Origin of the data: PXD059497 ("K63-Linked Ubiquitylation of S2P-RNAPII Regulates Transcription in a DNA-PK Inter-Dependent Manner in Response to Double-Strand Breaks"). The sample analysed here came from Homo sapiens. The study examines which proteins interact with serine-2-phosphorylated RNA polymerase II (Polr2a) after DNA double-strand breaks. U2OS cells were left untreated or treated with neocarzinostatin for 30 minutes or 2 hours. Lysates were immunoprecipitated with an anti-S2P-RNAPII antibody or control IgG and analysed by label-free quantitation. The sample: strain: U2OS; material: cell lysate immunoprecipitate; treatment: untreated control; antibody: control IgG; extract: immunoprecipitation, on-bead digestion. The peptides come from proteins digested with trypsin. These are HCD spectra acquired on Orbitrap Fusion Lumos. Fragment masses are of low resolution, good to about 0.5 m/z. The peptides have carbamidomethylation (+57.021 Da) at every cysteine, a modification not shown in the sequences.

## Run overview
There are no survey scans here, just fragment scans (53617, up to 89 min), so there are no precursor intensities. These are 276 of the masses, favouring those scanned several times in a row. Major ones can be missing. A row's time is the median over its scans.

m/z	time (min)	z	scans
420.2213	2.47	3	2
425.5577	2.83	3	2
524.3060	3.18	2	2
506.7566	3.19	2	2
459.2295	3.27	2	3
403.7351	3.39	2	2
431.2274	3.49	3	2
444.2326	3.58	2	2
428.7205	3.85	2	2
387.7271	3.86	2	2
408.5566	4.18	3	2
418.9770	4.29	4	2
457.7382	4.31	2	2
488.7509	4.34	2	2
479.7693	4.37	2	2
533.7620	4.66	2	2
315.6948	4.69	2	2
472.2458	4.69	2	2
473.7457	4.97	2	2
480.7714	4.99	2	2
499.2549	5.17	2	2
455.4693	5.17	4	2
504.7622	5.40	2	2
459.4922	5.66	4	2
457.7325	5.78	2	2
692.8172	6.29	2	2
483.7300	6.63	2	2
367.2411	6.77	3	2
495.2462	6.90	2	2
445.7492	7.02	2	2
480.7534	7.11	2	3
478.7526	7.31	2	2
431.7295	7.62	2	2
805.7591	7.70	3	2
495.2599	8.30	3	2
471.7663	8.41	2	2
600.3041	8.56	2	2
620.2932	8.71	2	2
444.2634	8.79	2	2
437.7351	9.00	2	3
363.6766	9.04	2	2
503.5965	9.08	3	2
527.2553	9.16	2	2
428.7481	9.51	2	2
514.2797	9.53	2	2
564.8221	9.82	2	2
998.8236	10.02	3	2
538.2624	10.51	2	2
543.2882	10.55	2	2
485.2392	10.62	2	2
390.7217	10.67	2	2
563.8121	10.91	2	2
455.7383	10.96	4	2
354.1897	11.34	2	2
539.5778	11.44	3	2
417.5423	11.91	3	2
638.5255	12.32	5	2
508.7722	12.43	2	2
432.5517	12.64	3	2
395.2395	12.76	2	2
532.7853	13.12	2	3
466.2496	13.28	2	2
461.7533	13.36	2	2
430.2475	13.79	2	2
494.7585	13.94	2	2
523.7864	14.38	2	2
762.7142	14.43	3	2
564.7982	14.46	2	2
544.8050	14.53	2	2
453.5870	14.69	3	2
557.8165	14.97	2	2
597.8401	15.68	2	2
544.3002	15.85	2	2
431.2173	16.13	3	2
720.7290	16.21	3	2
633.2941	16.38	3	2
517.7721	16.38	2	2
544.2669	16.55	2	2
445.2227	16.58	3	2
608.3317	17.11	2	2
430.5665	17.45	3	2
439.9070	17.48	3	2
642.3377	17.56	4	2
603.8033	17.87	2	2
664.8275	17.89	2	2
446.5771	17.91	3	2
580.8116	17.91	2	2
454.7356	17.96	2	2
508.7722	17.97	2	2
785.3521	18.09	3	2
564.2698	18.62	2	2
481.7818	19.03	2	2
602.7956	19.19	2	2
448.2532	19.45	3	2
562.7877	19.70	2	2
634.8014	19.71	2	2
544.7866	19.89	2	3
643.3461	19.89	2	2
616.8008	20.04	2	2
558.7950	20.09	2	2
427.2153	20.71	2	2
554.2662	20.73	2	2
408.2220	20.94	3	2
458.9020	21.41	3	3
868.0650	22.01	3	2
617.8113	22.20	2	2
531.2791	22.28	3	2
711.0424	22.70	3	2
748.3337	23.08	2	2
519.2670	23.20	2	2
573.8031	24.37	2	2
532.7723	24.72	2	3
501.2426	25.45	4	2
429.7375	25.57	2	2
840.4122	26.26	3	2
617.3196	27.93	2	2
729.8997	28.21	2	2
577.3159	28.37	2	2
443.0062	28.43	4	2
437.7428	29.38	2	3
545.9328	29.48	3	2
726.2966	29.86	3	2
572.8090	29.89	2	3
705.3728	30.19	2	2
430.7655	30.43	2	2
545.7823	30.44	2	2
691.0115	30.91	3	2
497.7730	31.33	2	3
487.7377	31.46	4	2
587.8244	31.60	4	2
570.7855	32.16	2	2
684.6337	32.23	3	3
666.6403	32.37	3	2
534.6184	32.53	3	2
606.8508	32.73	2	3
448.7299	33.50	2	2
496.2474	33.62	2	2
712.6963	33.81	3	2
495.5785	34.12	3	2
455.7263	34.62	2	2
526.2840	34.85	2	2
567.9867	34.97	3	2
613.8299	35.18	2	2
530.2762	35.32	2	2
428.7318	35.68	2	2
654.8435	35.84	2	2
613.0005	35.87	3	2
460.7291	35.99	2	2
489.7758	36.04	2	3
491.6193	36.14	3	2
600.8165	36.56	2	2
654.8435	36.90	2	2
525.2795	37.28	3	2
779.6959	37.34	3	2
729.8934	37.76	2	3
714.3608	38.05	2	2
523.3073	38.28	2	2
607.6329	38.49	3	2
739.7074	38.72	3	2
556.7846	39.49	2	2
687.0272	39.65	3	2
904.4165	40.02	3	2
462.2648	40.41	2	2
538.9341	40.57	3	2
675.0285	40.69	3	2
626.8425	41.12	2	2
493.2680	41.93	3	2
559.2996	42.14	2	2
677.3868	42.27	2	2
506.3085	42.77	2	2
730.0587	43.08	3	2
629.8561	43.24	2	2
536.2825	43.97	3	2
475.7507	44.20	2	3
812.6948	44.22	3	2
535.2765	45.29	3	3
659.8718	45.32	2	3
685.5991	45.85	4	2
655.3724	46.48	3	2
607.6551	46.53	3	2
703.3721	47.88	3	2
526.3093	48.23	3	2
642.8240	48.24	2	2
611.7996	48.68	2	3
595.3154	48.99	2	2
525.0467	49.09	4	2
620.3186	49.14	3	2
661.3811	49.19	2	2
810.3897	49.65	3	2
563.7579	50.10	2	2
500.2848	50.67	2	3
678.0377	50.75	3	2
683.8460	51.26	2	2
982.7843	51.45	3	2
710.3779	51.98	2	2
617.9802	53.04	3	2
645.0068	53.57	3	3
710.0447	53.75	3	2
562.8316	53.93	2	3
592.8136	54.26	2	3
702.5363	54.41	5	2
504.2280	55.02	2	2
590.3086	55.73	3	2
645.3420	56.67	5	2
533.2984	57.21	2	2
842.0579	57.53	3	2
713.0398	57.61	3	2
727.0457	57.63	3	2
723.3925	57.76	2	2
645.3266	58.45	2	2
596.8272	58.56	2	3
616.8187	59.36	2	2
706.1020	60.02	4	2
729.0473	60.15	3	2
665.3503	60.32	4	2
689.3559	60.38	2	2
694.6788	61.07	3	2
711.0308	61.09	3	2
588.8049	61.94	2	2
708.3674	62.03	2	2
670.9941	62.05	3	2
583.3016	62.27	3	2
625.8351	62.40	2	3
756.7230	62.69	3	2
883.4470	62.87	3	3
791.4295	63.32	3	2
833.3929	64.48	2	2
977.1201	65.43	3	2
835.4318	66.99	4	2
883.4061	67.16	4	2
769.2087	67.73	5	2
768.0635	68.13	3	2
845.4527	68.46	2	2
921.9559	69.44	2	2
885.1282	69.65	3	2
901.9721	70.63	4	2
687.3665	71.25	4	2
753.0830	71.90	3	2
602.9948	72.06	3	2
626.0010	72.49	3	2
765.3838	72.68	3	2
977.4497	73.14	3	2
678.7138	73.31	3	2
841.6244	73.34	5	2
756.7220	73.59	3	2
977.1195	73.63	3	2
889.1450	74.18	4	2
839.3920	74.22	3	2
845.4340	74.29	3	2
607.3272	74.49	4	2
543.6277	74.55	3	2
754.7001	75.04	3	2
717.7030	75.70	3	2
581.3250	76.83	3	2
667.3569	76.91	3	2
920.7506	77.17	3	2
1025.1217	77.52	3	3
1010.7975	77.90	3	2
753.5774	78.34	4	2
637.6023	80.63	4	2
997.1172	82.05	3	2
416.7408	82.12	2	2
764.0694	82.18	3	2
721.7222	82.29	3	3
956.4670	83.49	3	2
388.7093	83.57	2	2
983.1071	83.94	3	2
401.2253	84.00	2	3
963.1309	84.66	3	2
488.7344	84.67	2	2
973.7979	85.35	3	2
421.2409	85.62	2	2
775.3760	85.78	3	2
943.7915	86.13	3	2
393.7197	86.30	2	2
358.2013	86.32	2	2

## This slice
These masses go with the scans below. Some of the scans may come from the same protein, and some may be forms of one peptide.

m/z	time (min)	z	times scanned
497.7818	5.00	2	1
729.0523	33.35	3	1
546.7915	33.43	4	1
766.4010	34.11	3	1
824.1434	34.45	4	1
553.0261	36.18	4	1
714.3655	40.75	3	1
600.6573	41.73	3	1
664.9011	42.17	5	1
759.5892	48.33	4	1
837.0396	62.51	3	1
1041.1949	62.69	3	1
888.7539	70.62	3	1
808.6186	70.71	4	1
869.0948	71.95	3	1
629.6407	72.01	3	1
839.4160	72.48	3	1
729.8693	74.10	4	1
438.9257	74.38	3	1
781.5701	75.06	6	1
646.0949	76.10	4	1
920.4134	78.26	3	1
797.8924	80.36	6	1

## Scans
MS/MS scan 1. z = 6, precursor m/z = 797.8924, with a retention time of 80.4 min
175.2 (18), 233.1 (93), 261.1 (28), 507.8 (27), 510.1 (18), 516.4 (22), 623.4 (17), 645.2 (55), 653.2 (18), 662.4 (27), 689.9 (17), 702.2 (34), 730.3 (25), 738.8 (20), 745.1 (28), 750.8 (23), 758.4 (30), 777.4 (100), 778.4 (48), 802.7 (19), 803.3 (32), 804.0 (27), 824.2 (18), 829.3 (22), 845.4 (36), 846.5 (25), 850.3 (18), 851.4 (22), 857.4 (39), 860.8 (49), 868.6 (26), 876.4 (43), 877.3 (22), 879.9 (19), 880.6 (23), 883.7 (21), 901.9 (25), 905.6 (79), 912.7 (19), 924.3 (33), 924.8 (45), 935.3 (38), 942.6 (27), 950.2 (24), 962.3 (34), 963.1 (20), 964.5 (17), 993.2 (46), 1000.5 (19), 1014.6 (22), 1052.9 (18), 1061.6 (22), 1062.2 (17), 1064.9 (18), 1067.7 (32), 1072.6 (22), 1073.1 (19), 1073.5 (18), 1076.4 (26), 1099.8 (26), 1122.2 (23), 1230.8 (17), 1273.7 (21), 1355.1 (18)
Proposed sequence: LFQLNREVDDLEQWIAEREVVAGSHELGQDYEHVTMLQER, probability 90%
Protein: Spectrin beta chain, non-erythrocytic 1 (SPTBN1, Q01082)
Peak assignments: 175.2 is y1; 233.1 is a2; 261.1 is b2; 777.4 is y6; 778.4 is y6 isotope; 803.3 is y13^2; 876.4 is y7; 877.3 is y7 isotope; 924.3 is y15^2; 993.2 is y16^2; 1000.5 is b8; 1061.6 is y27^3; 1064.9 is y18^2

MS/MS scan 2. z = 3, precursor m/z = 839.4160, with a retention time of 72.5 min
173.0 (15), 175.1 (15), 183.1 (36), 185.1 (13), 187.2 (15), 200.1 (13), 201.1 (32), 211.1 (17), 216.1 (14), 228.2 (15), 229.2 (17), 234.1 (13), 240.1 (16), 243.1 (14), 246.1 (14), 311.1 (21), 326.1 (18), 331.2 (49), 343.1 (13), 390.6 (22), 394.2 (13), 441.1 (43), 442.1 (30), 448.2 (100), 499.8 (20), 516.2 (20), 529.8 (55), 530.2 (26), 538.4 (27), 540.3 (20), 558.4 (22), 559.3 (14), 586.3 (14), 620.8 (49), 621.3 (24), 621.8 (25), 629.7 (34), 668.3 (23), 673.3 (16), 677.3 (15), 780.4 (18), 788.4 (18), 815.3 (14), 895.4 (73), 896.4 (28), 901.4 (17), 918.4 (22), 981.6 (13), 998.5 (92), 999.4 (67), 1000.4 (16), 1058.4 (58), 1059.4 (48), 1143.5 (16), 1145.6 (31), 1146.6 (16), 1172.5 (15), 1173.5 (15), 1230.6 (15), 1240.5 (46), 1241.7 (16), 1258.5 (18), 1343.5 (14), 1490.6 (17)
Proposed sequence: HREDIEDYISLFPLDDVQPSK, probability 99%
Protein: Mediator of RNA polymerase II transcription subunit 24 (MED24, O75448)
Peak assignments: 216.1 is y2-H2O; 234.1 is y2; 326.1 is b5^2; 331.2 is y3; 390.6 is b6^2; 448.2 is b7^2; 499.8 is y9^2; 529.8 is b8^2; 538.4 is b4; 540.3 is y5-H2O; 558.4 is y5; 586.3 is b9^2; 620.8 is b10-H2O^2 or y11-H2O^2; 629.7 is b10^2 or y11^2; 673.3 is y6; 677.3 is b11-H2O^2; 780.4 is b6; 788.4 is y7; 895.4 is b7; 896.4 is b7 isotope; 901.4 is y8; 998.5 is y9; 999.4 is y9 isotope; 1058.4 is b8; 1059.4 is b8 isotope; 1143.5 is a9; 1145.6 is y10; 1146.6 is y10 isotope; 1240.5 is b10-H2O; 1241.7 is b10-H2O isotope; 1258.5 is b10

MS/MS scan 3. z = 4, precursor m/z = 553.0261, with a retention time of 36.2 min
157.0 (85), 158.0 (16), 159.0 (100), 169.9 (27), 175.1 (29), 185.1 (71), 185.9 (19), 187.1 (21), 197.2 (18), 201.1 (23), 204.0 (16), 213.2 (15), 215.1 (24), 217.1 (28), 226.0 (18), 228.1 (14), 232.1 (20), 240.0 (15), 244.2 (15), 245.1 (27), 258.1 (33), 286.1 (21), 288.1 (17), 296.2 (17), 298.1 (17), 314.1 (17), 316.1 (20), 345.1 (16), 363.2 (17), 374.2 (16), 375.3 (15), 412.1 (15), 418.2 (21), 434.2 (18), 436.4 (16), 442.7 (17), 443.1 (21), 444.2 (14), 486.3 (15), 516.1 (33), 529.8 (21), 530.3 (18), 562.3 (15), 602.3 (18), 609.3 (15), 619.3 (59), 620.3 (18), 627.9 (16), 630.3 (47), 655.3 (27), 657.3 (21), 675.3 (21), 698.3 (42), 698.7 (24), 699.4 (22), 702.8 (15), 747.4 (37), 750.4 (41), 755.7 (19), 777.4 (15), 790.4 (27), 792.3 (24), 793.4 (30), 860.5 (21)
Proposed sequence: LAVWCALSSYSSHKGQASTR, probability 99%
Protein: Mediator of RNA polymerase II transcription subunit 24 (MED24, O75448)
Peak assignments: 157.0 is y1-H2O or a2; 159.0 is Imm-W; 175.1 is y1; 185.1 is b2; 258.1 is y2-H2O; 363.2 is y3; 374.2 is y7^2; 434.2 is y4; 529.8 is y10^2; 562.3 is y5; 619.3 is y6; 620.3 is y6 isotope; 630.3 is b5; 698.3 is y13^2; 747.4 is y7; 790.4 is y15^2

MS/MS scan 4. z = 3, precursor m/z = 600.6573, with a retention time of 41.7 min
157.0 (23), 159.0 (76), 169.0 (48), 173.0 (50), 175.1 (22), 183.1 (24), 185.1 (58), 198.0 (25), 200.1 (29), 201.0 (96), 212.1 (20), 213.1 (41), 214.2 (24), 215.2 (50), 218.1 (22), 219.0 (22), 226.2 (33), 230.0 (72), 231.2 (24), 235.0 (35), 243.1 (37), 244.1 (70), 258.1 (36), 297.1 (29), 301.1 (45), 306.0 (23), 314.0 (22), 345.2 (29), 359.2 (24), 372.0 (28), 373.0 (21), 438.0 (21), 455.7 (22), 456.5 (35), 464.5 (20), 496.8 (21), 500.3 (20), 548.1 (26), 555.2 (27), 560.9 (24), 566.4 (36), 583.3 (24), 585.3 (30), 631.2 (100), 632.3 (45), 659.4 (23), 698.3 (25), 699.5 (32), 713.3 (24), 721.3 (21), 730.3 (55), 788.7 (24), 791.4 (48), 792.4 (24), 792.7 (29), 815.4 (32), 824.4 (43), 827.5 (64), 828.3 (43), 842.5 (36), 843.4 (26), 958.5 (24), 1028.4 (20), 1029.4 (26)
Proposed sequence: SAAELEKLMPVSAQTPK, probability 99%
Protein: M-phase phosphoprotein 8 (MPHOSPH8, Q99549)
Peak assignments: 159.0 is b2; 173.0 is y3^2; 212.1 is b3-H2O; 230.0 is b3; 244.1 is y2; 345.2 is y3; 359.2 is b4; 548.1 is y15^3; 583.3 is b6-H2O; 585.3 is b11^2; 631.2 is y6; 632.3 is y6 isotope; 713.3 is y7-NH3; 721.3 is y13^2; 730.3 is y7; 827.5 is y8 or b16^2; 842.5 is b8; 958.5 is y9

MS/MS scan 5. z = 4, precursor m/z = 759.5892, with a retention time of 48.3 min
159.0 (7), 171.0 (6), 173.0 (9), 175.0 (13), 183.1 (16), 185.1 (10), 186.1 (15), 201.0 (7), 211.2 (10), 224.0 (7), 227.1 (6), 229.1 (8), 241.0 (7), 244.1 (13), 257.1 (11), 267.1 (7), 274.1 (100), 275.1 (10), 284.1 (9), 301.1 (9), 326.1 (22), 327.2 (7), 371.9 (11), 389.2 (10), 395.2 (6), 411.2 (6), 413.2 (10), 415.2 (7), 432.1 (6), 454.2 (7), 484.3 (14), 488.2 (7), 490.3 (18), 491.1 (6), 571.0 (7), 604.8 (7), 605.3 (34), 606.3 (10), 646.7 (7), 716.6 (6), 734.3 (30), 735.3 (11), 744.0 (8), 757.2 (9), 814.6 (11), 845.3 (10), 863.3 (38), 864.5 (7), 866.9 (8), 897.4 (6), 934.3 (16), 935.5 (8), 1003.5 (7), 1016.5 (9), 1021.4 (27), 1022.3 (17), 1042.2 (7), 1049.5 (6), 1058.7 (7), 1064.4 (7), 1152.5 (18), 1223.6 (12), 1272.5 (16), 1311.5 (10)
Proposed sequence: AGQDMGLEHGFEKPLDSAMSAEEDTDVR, probability 99%
Protein: M-phase phosphoprotein 8 (MPHOSPH8, Q99549)
Peak assignments: 175.0 is y1; 229.1 is a3; 257.1 is b3; 274.1 is y2; 389.2 is y3; 432.1 is y7^2; 490.3 is y4; 491.1 is y4 isotope; 605.3 is y5; 606.3 is y5 isotope; 734.3 is y6; 735.3 is y6 isotope; 845.3 is y7-H2O or y23^3; 863.3 is y7; 934.3 is y8; 1003.5 is y9-H2O; 1021.4 is y9; 1022.3 is y9 isotope; 1152.5 is y10; 1223.6 is y11; 1272.5 is b12

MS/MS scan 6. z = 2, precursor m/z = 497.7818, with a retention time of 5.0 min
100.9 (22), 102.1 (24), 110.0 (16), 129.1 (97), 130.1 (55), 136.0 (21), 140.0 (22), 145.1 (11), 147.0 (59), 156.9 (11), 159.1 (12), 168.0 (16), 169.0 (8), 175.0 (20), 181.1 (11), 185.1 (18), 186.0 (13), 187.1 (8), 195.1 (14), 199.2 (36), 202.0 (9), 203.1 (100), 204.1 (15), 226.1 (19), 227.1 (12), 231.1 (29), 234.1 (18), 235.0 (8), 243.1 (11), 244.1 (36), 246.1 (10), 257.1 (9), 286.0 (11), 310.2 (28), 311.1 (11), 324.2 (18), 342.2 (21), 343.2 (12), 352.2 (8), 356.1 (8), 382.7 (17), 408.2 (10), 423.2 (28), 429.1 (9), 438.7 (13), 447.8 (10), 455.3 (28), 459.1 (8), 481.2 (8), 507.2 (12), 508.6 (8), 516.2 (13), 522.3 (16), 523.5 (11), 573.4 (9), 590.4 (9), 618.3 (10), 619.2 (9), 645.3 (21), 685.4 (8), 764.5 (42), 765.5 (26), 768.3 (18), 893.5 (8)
Proposed sequence: TEGGKVLYK, probability 99%
Protein: M-phase phosphoprotein 8 (MPHOSPH8, Q99549)
Peak assignments: 129.1 is y1-H2O; 136.0 is Imm-Y; 147.0 is y1; 203.1 is a2; 231.1 is b2; 310.2 is y2; 382.7 is y7^2; 423.2 is y3; 455.3 is b5-H2O; 522.3 is y4; 685.4 is b7; 764.5 is y7; 765.5 is y7 isotope; 893.5 is y8

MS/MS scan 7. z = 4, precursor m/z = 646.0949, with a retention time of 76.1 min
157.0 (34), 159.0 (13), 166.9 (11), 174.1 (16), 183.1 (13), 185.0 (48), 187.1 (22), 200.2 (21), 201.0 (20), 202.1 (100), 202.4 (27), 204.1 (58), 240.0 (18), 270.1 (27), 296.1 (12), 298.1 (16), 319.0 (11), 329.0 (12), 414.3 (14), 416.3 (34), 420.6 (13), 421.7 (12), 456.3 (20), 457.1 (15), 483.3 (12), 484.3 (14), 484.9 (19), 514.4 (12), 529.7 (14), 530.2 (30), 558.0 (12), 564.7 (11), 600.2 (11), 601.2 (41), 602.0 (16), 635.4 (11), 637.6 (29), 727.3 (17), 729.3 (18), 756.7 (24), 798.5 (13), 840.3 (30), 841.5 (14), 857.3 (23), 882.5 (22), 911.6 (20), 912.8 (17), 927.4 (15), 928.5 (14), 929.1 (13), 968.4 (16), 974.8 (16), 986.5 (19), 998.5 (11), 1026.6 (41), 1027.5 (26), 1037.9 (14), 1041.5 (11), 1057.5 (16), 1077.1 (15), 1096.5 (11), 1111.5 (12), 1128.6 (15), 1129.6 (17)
Proposed sequence: SNIDALLSRLEQIAAEQKANPDGK, probability 99%
Protein: RNA-binding protein Raly (RALY, Q9UKM9)
Peak assignments: 174.1 is a2; 185.0 is b2-NH3; 187.1 is y2-NH3; 202.1 is b2; 204.1 is y2; 298.1 is b3-NH3; 319.0 is y3; 416.3 is y4; 530.2 is y5; 564.7 is y11^2; 601.2 is y6; 727.3 is b13^2 or b7; 729.3 is y7; 798.5 is b15^2; 857.3 is y8; 968.4 is y9-H2O; 986.5 is y9; 1026.6 is b19^2; 1057.5 is y10; 1077.1 is y20^2; 1111.5 is y11-NH3; 1128.6 is y11

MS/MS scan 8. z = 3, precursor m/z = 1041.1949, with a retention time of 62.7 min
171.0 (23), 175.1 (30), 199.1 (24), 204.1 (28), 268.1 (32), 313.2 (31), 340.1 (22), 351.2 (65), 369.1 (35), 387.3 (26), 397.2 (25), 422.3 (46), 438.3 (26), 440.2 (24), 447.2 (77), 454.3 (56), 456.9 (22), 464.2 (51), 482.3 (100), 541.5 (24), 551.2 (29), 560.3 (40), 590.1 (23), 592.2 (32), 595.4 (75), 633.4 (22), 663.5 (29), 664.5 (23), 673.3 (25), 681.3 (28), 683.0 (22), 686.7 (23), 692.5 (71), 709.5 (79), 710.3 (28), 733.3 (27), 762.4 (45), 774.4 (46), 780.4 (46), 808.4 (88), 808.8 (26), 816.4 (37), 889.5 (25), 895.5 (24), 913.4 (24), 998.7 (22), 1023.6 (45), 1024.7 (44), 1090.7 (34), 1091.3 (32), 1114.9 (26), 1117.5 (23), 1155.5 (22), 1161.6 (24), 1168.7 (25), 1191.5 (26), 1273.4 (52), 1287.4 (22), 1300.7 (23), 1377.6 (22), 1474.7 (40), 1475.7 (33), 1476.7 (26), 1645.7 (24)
Proposed sequence: ESESGGLRPNKQTFNPTDTNALVAAVAFGK as its M+2 isotope, probability 50% / ESESGGLRPNKQTFN[Deamidated]PTDTNALVAAVAFGK as its M+1 isotope, probability 30% / ESESGGLRPNKQTFNPTDTN[Deamidated]ALVAAVAFGK as its M+1 isotope, probability 10%
Protein: Mediator of RNA polymerase II transcription subunit 8 (MED8, Q96G25)
Peak assignments for the first candidate: 199.1 is b2-H2O; 204.1 is y2; 351.2 is y3; 422.3 is y4; 438.3 is y9^2; 592.2 is y6; 663.5 is y7; 762.4 is y8; 816.4 is b8; 895.5 is b9-H2O; 913.4 is b9; 1155.5 is b11; 1161.6 is y12; 1287.4 is y24^2; 1377.6 is y14; 1474.7 is y15; 1475.7 is y15 isotope; 1645.7 is b15

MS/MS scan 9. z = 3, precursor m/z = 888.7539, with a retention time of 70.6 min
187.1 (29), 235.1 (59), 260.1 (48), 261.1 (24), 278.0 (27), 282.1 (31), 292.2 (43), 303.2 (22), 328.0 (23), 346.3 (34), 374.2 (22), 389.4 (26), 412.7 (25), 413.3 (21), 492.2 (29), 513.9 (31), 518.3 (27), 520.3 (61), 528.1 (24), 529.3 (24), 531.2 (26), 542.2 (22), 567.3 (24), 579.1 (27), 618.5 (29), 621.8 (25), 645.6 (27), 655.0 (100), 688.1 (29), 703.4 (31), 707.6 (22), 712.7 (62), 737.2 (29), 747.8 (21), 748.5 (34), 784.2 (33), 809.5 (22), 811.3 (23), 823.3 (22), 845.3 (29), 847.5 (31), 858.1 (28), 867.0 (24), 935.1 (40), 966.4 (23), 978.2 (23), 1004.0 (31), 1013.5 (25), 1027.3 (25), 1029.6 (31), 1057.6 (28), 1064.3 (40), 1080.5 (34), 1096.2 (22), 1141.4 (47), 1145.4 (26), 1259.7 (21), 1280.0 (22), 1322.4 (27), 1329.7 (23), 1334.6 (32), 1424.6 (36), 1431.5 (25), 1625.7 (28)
Proposed sequence: KYSHGDKDFTEDVNCAFEFLLK as its M+1 isotope, probability 90%
Protein: Mediator of RNA polymerase II transcription subunit 24 (MED24, O75448)
Peak assignments: 187.1 is y3^2; 260.1 is y2; 292.2 is b2; 520.3 is y4; 655.0 is b11^2; 688.1 is b6; 703.4 is b12-H2O^2; 712.7 is b12^2; 867.0 is y14^2; 1027.3 is y8; 1141.4 is y9

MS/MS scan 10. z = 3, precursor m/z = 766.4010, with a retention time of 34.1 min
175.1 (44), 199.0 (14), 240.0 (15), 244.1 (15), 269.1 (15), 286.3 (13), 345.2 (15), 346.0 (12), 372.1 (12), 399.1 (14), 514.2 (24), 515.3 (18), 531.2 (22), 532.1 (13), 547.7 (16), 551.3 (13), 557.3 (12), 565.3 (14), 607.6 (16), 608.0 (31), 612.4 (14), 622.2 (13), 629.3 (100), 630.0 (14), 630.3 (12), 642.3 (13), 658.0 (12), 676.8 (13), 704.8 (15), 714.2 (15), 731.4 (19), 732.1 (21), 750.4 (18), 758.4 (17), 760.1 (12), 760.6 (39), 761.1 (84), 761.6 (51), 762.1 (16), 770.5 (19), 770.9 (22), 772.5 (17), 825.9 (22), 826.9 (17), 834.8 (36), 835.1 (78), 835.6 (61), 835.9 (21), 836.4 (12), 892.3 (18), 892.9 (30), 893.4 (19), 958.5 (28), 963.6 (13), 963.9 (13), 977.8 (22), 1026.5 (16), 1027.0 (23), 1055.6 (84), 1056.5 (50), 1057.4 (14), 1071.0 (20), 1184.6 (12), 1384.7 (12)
Proposed sequence: RLEDDERQSIPSVLQGEVAR, probability 99%
Protein: Mediator of RNA polymerase II transcription subunit 15 (MED15, Q96RN5)
Peak assignments: 175.1 is y1; 345.2 is y3; 399.1 is b3; 531.2 is y5; 565.3 is b9^2; 622.2 is b10^2; 629.3 is b5; 676.8 is y18^3; 704.8 is b12-H2O^2; 758.4 is b6; 760.6 is p-H2O^3; 761.6 is y14-H2O^2; 770.9 is y14^2; 772.5 is y7; 825.9 is y15-H2O^2; 835.1 is y15^2; 892.9 is y16^2; 958.5 is y9; 1027.0 is b18^2; 1055.6 is y10; 1056.5 is y10 isotope; 1071.0 is y19^2

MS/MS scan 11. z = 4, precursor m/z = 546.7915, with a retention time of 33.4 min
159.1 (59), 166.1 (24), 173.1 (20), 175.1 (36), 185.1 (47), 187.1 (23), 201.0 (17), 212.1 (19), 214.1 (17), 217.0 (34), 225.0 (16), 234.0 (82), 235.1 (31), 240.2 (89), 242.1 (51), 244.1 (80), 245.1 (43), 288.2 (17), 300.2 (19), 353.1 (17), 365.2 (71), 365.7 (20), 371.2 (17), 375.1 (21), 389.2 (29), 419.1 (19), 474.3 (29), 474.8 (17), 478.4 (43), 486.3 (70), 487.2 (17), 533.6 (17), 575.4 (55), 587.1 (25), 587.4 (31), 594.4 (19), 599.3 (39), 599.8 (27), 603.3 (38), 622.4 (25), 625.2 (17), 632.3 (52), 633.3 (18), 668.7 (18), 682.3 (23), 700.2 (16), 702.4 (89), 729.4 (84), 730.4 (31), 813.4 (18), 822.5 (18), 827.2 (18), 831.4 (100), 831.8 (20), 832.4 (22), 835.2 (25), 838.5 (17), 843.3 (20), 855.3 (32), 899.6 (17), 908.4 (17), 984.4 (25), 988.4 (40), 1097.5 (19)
Proposed sequence: ASVLQQLDRVDETPGPPHPK, probability 99%
Protein: Mediator of RNA polymerase II transcription subunit 26 (MED26, O95402)
Peak assignments: 159.1 is b2; 244.1 is y2; 288.2 is y5^2; 365.2 is y7^2; 371.2 is b4; 478.4 is y4; 575.4 is y5; 587.4 is y11^2; 632.3 is y6; 633.3 is y6 isotope; 729.4 is y7; 730.4 is y7 isotope; 838.5 is b8-NH3; 855.3 is b8

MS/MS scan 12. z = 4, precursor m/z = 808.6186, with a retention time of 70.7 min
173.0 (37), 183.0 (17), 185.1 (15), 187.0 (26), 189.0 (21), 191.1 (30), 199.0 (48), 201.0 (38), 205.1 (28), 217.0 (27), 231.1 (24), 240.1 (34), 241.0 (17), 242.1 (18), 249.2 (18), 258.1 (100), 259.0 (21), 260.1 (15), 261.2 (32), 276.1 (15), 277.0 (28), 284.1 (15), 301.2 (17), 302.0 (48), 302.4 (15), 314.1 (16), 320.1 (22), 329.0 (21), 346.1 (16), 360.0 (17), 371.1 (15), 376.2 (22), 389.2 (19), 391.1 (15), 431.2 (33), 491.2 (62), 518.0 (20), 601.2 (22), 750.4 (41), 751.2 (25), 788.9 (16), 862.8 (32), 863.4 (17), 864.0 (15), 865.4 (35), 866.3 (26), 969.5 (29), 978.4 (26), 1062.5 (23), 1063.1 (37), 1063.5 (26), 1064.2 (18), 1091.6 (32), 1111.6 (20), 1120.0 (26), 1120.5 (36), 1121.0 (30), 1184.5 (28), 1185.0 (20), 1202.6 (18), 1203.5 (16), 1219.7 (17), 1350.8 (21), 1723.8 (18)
Proposed sequence: GAEAFGDSEEDGEDVFEVEKILDMKTEGGK, probability 99%
Protein: M-phase phosphoprotein 8 (MPHOSPH8, Q99549)
Peak assignments: 240.1 is b3-H2O; 258.1 is b3; 261.2 is y3; 301.2 is a4; 329.0 is b4; 491.2 is y5; 750.4 is y7; 751.2 is y7 isotope; 788.9 is y14^2; 862.8 is y15^2; 865.4 is y8; 969.5 is y17^2; 978.4 is y9; 1091.6 is y10; 1120.5 is y20^2; 1185.0 is y21^2; 1202.6 is y11-NH3; 1203.5 is y11-NH3 isotope; 1219.7 is y11; 1723.8 is y15

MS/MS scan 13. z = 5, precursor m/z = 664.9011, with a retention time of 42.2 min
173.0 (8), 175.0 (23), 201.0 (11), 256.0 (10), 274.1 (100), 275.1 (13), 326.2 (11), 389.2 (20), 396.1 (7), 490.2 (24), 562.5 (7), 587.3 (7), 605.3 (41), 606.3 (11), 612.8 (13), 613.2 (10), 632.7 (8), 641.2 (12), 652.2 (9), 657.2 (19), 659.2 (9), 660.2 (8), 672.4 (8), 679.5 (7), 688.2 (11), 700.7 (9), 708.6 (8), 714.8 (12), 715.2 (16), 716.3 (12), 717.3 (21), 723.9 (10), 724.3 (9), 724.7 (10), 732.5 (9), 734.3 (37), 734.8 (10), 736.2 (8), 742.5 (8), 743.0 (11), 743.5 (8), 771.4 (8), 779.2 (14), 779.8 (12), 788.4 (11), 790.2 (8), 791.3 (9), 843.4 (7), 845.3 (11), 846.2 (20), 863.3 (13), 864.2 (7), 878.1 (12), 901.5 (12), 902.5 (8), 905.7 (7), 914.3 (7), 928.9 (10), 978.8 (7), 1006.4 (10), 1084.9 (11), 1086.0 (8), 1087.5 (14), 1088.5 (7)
Compared with scan 5, this peptide measures about 285.14 Da heavier. Recurring here: that scan's y1, y2, y3, y4, y5, y6 and y7.
Proposed sequence: ERAGQDMGLEHGFEKPLDSAMSAEEDTDVR, probability 99%
Protein: M-phase phosphoprotein 8 (MPHOSPH8, Q99549)
Peak assignments: 175.0 is y1; 274.1 is y2; 389.2 is y3; 396.1 is b4-H2O; 490.2 is y4; 587.3 is y5-H2O; 605.3 is y5; 606.3 is y5 isotope; 641.2 is b12^2; 657.2 is b6; 714.8 is b13^2; 723.9 is b20^3; 734.3 is y6; 779.2 is b14^2; 788.4 is b7 or y21^3; 843.4 is b15^2; 845.3 is b8 or y7-H2O; 863.3 is y7; 864.2 is y7 isotope; 1006.4 is b18^2 or y28-H2O^3; 1084.9 is b20^2; 1087.5 is b10; 1088.5 is b10 isotope

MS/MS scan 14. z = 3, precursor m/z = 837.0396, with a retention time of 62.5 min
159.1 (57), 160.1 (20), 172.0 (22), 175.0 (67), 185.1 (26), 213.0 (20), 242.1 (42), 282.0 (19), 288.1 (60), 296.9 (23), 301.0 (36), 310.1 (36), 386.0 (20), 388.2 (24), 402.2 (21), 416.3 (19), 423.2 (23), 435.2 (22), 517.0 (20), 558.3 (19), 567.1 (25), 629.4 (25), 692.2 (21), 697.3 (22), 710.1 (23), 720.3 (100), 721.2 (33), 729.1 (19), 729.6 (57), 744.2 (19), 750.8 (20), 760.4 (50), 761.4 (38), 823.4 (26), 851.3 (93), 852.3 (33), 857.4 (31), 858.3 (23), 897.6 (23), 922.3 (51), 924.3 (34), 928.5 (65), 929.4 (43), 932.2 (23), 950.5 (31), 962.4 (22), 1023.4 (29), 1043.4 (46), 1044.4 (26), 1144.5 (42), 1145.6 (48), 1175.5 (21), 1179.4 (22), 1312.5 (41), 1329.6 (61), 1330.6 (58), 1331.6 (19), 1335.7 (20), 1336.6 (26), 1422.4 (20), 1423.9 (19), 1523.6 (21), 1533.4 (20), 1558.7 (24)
Proposed sequence: MRDMGEMVTQGQTDAQYMFLR as its M+1 isotope, probability 65% / MRDMGEMVTQGQ[Deamidated]TDAQYMFLR, probability 10% / none of these, probability 25%
Protein: Spectrin beta chain, non-erythrocytic 1 (SPTBN1, Q01082), if the peptide is right
Peak assignments for the first candidate: 175.0 is y1; 288.1 is b2 or y2; 435.2 is y3; 720.3 is b6; 721.2 is b6 isotope; 729.6 is y12^2; 851.3 is b7; 852.3 is b7 isotope; 857.4 is y6; 922.3 is a8; 928.5 is y7; 929.4 is y7 isotope; 950.5 is b8 or y16-H2O^2; 1023.4 is a9; 1043.4 is y8; 1044.4 is y8 isotope; 1144.5 is y9; 1179.4 is b10; 1329.6 is y11; 1330.6 is y11 isotope; 1558.7 is y13

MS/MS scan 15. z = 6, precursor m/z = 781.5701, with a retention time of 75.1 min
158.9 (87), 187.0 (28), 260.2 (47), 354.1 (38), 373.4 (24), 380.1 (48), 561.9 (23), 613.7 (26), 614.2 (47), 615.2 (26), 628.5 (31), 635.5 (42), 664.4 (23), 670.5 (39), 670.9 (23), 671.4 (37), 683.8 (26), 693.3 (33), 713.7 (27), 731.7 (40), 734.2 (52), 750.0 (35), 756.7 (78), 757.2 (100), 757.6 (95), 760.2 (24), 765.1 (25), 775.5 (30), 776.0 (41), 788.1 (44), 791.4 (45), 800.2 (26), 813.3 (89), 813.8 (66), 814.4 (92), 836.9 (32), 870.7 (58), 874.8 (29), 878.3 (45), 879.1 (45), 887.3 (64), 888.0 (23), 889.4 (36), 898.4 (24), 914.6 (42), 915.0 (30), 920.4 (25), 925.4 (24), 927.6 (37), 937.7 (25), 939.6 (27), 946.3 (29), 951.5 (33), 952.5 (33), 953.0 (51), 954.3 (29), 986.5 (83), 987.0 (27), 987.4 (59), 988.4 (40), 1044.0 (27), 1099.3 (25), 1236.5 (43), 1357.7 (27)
Proposed sequence: EIHQFNRDVEDEILWVGERMPLATSTDHGHNLQTVQLLIK as its M+2 isotope, probability 75% / EIHQFN[Deamidated]RDVEDEILWVGERMPLATSTDHGHNLQTVQLLIK as its M+1 isotope, probability 10% / none of these, probability 15%
Protein: Spectrin beta chain, non-erythrocytic 1 (SPTBN1, Q01082)
Peak assignments for the first candidate: 158.9 is Imm-W; 187.0 is y3^2; 260.2 is y2; 373.4 is y3; 380.1 is b3; 614.2 is y5; 756.7 is b12^2; 813.3 is b13^2; 814.4 is y7; 887.3 is y24^3; 920.4 is y25^3; 925.4 is b7; 953.0 is y17^2

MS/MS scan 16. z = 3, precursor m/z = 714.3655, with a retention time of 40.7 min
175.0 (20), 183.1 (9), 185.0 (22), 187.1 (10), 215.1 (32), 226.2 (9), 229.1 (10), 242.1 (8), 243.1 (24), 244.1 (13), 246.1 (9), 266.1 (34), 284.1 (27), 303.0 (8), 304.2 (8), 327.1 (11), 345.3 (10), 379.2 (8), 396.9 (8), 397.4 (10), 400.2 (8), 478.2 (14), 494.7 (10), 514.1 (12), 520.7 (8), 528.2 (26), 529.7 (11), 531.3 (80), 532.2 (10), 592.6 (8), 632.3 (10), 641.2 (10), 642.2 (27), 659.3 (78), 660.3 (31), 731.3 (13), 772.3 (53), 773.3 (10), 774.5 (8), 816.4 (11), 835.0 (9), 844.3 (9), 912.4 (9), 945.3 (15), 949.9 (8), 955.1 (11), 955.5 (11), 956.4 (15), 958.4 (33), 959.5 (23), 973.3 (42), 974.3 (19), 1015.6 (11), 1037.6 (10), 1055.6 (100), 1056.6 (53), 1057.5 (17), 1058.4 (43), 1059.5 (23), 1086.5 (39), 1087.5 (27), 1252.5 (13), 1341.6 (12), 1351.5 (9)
Relative to scan 10, the neutral mass is about 156.11 Da lighter. Shared peaks include scan 10's y1, y5, y7, y9, y10 and y15^2. Shifted by that mass: that scan's b3 to 243.1 (b2 here).
Proposed sequence: LEDDERQSIPSVLQGEVAR, probability 99%
Protein: Mediator of RNA polymerase II transcription subunit 15 (MED15, Q96RN5)
Peak assignments: 175.0 is y1; 215.1 is a2; 229.1 is y2-NH3; 243.1 is b2; 246.1 is y2; 266.1 is y5^2; 327.1 is y3-H2O; 514.1 is y14^3 or y5-NH3; 528.2 is y10^2; 531.3 is y5; 532.2 is y5 isotope; 592.6 is b10^2; 641.2 is y6-H2O; 642.2 is y6-NH3; 659.3 is y6; 660.3 is y6 isotope; 772.3 is y7; 773.3 is y7 isotope; 835.0 is y15^2; 949.9 is y17^2; 956.4 is b8-NH3; 958.4 is y9; 959.5 is y9 isotope; 973.3 is b8; 974.3 is b8 isotope; 1055.6 is y10; 1056.6 is y10 isotope; 1086.5 is b9; 1087.5 is b9 isotope; 1252.5 is b11-H2O

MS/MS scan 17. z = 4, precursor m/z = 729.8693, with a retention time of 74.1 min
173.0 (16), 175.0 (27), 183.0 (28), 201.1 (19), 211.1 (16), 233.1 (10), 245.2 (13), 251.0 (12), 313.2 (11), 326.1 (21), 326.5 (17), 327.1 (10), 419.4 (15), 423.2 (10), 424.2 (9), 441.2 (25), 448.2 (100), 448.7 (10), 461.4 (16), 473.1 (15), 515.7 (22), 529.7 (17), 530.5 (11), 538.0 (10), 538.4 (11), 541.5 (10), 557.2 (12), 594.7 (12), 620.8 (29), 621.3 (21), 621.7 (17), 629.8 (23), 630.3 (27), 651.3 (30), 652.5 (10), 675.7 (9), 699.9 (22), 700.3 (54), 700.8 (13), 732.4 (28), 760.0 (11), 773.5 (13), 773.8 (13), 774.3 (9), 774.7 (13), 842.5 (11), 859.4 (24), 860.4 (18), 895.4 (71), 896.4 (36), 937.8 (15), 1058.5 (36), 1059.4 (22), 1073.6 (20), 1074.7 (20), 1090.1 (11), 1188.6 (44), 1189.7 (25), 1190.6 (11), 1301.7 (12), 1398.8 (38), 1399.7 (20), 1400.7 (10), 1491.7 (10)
Against scan 2, the neutral mass is about 400.22 Da heavier. Recurring here: scan 2's b4, b5^2, b7, b7^2, b8 and b8^2. Shifted by that mass, divided by the ion's charge: that scan's y6 to 1073.6 (y9 here), y7 to 1188.6 (y10 here), y8 to 1301.7 (y11 here), y9 to 1398.8 (y12 here), y9^2 to 700.3 (y12^2 here).
Proposed sequence: HREDIEDYISLFPLDDVQPSKLMR, probability 99%
Protein: Mediator of RNA polymerase II transcription subunit 24 (MED24, O75448)
Peak assignments: 326.1 is b5^2; 419.4 is y3; 423.2 is b3; 448.2 is b7^2; 529.7 is b8^2; 538.4 is b4; 629.8 is b10^2; 651.3 is b5; 652.5 is b5 isotope; 700.3 is y12^2; 760.0 is b12^2; 773.5 is y13^2; 859.4 is y7; 895.4 is b7; 896.4 is b7 isotope; 1058.5 is b8; 1059.4 is b8 isotope; 1073.6 is y9; 1188.6 is y10; 1189.7 is y10 isotope; 1301.7 is y11; 1398.8 is y12; 1399.7 is y12 isotope

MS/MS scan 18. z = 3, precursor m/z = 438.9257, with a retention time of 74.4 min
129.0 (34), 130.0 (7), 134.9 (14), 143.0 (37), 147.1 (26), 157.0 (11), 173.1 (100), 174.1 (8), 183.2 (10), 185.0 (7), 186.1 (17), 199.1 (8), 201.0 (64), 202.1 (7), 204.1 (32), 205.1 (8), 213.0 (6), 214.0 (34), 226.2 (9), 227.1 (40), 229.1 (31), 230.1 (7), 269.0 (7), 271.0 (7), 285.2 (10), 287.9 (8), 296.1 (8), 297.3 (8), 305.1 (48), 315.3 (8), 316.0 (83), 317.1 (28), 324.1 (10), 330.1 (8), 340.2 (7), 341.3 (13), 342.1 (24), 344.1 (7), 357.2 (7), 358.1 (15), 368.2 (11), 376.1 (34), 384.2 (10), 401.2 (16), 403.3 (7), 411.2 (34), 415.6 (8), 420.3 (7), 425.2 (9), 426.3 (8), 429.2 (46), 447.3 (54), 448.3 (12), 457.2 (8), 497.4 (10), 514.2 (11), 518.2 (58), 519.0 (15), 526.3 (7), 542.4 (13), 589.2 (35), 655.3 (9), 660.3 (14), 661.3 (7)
Proposed sequence: SLDLLLAAAAATGK, probability 99%
Protein: Mediator of RNA polymerase II transcription subunit 24 (MED24, O75448)
Peak assignments: 129.0 is y1-H2O; 147.1 is y1; 173.1 is a2; 201.0 is b2; 204.1 is y2; 305.1 is y3; 316.0 is b3; 358.1 is y4-H2O; 376.1 is y4; 401.2 is a4; 411.2 is b4-H2O; 429.2 is b4; 447.3 is y5; 448.3 is y5 isotope; 514.2 is a5; 518.2 is y6; 542.4 is b5; 589.2 is y7; 655.3 is b6; 660.3 is y8; 661.3 is y8 isotope

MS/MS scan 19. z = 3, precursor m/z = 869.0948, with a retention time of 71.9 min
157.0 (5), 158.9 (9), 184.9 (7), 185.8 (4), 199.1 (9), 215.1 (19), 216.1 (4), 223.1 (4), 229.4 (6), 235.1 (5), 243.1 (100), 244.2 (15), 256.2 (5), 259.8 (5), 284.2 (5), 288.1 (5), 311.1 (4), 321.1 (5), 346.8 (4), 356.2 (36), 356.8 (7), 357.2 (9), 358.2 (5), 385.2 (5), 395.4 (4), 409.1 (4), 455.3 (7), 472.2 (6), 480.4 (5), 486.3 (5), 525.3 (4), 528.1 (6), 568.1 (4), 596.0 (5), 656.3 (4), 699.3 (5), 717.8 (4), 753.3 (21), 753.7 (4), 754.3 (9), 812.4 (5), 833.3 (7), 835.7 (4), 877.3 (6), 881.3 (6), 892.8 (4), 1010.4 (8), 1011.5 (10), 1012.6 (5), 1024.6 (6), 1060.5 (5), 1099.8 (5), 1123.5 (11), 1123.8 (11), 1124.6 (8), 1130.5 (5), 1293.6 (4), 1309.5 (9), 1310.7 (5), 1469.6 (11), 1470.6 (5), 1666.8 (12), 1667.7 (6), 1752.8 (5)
Proposed sequence: LELLPSAESPVCWLEQPESHQR, probability 99%
Protein: Mediator of RNA polymerase II transcription subunit 26 (MED26, O95402)
Peak assignments: 157.0 is y1-H2O; 158.9 is Imm-W; 215.1 is a2; 243.1 is b2; 356.2 is b3; 656.3 is y5; 753.3 is y6; 833.3 is y13^2; 877.3 is y14^2; 881.3 is y7; 1010.4 is y8; 1011.5 is y17-H2O^2; 1123.5 is y9; 1309.5 is y10; 1310.7 is y10 isotope; 1469.6 is y11; 1470.6 is y11 isotope; 1752.8 is y14

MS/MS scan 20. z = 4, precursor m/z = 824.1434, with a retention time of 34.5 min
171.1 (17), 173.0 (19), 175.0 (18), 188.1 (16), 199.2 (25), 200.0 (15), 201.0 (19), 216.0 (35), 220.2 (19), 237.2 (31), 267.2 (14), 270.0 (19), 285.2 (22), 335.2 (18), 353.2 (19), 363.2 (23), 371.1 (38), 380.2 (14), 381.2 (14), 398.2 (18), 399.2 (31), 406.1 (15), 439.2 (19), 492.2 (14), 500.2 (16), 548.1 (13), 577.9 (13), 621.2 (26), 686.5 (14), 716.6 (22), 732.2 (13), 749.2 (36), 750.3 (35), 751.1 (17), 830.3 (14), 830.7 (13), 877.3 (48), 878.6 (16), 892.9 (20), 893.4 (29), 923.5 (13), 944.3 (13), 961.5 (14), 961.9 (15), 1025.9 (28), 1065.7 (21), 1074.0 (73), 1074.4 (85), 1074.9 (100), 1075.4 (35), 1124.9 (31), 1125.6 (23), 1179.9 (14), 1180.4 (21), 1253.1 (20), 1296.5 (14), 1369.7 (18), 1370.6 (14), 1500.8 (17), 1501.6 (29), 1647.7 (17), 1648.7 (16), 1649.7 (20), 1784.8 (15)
Proposed sequence: QSSLLSSSGAQTPGAHHFMSEYLKQEESTR, probability 99%
Protein: Mediator of RNA polymerase II transcription subunit 26 (MED26, O95402)
Peak assignments: 175.0 is y1; 188.1 is a2; 216.0 is b2; 363.2 is y3; 398.2 is b4-H2O; 439.2 is y7^2; 492.2 is y4; 621.2 is y5; 716.6 is y18^3; 732.2 is y6-NH3; 749.2 is y6; 830.3 is b9-NH3; 877.3 is y7; 892.9 is y14^2; 961.9 is y15^2; 1025.9 is y17^2; 1074.4 is y18^2; 1124.9 is y19^2; 1253.1 is y22^2; 1296.5 is y23^2; 1369.7 is y11; 1370.6 is y11 isotope; 1500.8 is y12 or b28-H2O^2; 1647.7 is y13; 1648.7 is y13 isotope; 1784.8 is y14

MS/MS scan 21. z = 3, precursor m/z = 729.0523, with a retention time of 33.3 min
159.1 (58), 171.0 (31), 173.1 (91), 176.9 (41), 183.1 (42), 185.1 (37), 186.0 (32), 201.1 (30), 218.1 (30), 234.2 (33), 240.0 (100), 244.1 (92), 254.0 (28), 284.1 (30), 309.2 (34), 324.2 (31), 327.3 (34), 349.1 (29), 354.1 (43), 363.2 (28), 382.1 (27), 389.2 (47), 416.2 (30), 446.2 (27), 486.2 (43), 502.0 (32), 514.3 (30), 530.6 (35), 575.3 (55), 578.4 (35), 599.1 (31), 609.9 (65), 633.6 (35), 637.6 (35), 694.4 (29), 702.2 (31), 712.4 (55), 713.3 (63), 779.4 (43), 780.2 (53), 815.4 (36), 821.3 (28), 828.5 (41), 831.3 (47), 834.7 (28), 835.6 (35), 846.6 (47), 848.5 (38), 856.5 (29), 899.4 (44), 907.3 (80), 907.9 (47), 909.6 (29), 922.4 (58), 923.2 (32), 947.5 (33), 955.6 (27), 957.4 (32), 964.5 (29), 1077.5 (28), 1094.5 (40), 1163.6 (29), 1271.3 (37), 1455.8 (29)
Proposed sequence: ASVLQQLDRVDETPGPPHPK as its M+1 isotope, probability 75% / none of these, probability 25%
Protein: Mediator of RNA polymerase II transcription subunit 26 (MED26, O95402), if the peptide is right
Peak assignments: 159.1 is b2; 244.1 is y2; 363.2 is y3-H2O; 416.2 is y8^2; 514.3 is y14-H2O^3 or y14-NH3^3; 575.3 is y5; 779.4 is y14^2; 834.7 is y15-H2O^2 or y15-NH3^2; 907.3 is y16^2; 964.5 is y17^2; 1455.8 is b13

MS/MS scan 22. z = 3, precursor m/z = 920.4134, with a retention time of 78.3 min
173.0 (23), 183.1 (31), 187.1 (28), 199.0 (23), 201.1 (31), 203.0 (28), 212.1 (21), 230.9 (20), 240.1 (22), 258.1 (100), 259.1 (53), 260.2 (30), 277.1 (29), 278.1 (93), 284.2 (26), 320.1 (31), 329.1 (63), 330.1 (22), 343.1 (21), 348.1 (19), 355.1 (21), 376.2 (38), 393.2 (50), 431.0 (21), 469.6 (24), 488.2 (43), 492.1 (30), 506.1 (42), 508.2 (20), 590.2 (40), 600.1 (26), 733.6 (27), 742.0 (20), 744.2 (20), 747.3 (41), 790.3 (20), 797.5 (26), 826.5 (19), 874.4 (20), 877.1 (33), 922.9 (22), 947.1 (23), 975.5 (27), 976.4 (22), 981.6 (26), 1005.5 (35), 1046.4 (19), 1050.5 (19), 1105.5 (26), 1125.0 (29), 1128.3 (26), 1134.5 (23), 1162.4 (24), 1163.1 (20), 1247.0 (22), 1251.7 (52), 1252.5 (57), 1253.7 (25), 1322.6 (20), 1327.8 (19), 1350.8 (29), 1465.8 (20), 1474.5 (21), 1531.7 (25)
Against scan 12, the neutral mass is about 472.23 Da lighter. Shared peaks include scan 12's b3 and b4. Shifted by that mass, divided by the ion's charge: scan 12's y7 to 278.1 (y2 here), y8 to 393.2 (y3 here), y9 to 506.1 (y4 here), y11 to 747.3 (y6 here), y17^2 to 733.6 (y12^2 here).
Proposed sequence: GAEAFGDSEEDGEDVFEVEKILDMK, probability 99%
Protein: M-phase phosphoprotein 8 (MPHOSPH8, Q99549)
Peak assignments: 240.1 is b3-H2O; 258.1 is b3; 278.1 is y2; 329.1 is b4; 393.2 is y3; 488.2 is y8^2 or y4-H2O; 506.1 is y4; 733.6 is y12^2; 747.3 is y6; 826.5 is y14^2; 975.5 is y8; 1251.7 is y10 or y22^2; 1350.8 is y11; 1465.8 is y12

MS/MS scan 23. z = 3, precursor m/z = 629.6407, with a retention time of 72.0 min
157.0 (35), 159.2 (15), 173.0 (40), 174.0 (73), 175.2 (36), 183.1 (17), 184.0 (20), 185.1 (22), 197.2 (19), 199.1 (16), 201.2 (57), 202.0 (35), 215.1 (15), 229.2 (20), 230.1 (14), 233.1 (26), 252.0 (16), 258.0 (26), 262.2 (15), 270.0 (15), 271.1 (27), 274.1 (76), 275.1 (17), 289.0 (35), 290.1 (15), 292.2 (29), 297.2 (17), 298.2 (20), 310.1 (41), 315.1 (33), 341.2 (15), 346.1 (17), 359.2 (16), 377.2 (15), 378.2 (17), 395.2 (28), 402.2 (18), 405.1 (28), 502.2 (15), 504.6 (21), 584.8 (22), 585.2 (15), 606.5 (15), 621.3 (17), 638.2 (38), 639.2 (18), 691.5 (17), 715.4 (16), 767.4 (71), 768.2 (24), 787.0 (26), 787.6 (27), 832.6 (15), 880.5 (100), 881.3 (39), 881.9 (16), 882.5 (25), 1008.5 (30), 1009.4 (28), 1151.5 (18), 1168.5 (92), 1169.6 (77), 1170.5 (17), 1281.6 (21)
Proposed sequence: NSLGSFICKLENEYGR, probability 99%
Protein: Mediator of RNA polymerase II transcription subunit 8 (MED8, Q96G25)
Peak assignments: 174.0 is a2; 184.0 is b2-H2O; 185.1 is b2-NH3; 215.1 is y2-NH3; 297.2 is b3-H2O; 298.2 is b3-NH3; 315.1 is b3; 377.2 is y3-H2O; 395.2 is y3; 504.6 is y8^2 or b9^2; 584.8 is y9^2; 621.3 is y5-NH3; 638.2 is y5; 639.2 is y5 isotope; 767.4 is y6; 768.2 is y6 isotope; 787.0 is y13^2; 880.5 is y7; 881.3 is y7 isotope; 1008.5 is y8; 1151.5 is y9-NH3; 1168.5 is y9; 1169.6 is y9 isotope; 1281.6 is y10

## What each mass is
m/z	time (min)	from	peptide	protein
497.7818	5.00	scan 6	TEGGKVLYK	MPHOSPH8
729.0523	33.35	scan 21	ASVLQQLDRVDETPGPPHPK as its M+1 isotope (uncertain)	MED26, if the peptide is right
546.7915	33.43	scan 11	ASVLQQLDRVDETPGPPHPK	MED26
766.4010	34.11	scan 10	RLEDDERQSIPSVLQGEVAR	MED15
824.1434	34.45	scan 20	QSSLLSSSGAQTPGAHHFMSEYLKQEESTR	MED26
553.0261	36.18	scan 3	LAVWCALSSYSSHKGQASTR	MED24
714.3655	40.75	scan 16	LEDDERQSIPSVLQGEVAR	MED15
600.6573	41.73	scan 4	SAAELEKLMPVSAQTPK	MPHOSPH8
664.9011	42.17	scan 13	ERAGQDMGLEHGFEKPLDSAMSAEEDTDVR	MPHOSPH8
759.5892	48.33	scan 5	AGQDMGLEHGFEKPLDSAMSAEEDTDVR	MPHOSPH8
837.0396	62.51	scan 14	MRDMGEMVTQGQTDAQYMFLR as its M+1 isotope (uncertain)	SPTBN1, if the peptide is right
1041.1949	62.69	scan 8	ESESGGLRPNKQTFNPTDTNALVAAVAFGK as its M+2 isotope (uncertain)	MED8
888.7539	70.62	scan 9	KYSHGDKDFTEDVNCAFEFLLK as its M+1 isotope	MED24
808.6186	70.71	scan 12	GAEAFGDSEEDGEDVFEVEKILDMKTEGGK	MPHOSPH8
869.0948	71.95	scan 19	LELLPSAESPVCWLEQPESHQR	MED26
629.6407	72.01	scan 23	NSLGSFICKLENEYGR	MED8
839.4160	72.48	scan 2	HREDIEDYISLFPLDDVQPSK	MED24
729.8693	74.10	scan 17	HREDIEDYISLFPLDDVQPSKLMR	MED24
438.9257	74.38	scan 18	SLDLLLAAAAATGK	MED24
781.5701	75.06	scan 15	EIHQFNRDVEDEILWVGERMPLATSTDHGHNLQTVQLLIK as its M+2 isotope (uncertain)	SPTBN1
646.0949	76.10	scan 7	SNIDALLSRLEQIAAEQKANPDGK	RALY
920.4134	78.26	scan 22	GAEAFGDSEEDGEDVFEVEKILDMK	MPHOSPH8
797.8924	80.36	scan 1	LFQLNREVDDLEQWIAEREVVAGSHELGQDYEHVTMLQER	SPTBN1

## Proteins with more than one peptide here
- Scans 1 and 15: 2 peptides of Spectrin beta chain, non-erythrocytic 1 (SPTBN1, Q01082). These scans cover residues 1486-1525 and 1700-1739 of its 2364 residues. Scan 14 may belong here too.
- Scans 2, 3, 9, 17 and 18: 5 peptides of Mediator of RNA polymerase II transcription subunit 24 (MED24, O75448). These scans cover residues 322-343, 447-460, 812-831 and 836-859 of its 989 residues.
- Scans 4, 5, 6, 12, 13 and 22: 6 peptides of M-phase phosphoprotein 8 (MPHOSPH8, Q99549). These scans cover residues 44-77, 298-327 and 371-387 of its 860 residues.
- Scans 8 and 23: 2 peptides of Mediator of RNA polymerase II transcription subunit 8 (MED8, Q96G25). These scans cover residues 24-39 and 160-189 of its 268 residues.
- Scans 10 and 16: 2 peptides of Mediator of RNA polymerase II transcription subunit 15 (MED15, Q96RN5). These scans cover residues 665-684 of its 788 residues.
- Scans 11, 19 and 20: 3 peptides of Mediator of RNA polymerase II transcription subunit 26 (MED26, O95402). These scans cover residues 247-266, 329-350 and 493-522 of its 600 residues. Scan 21 may belong here too.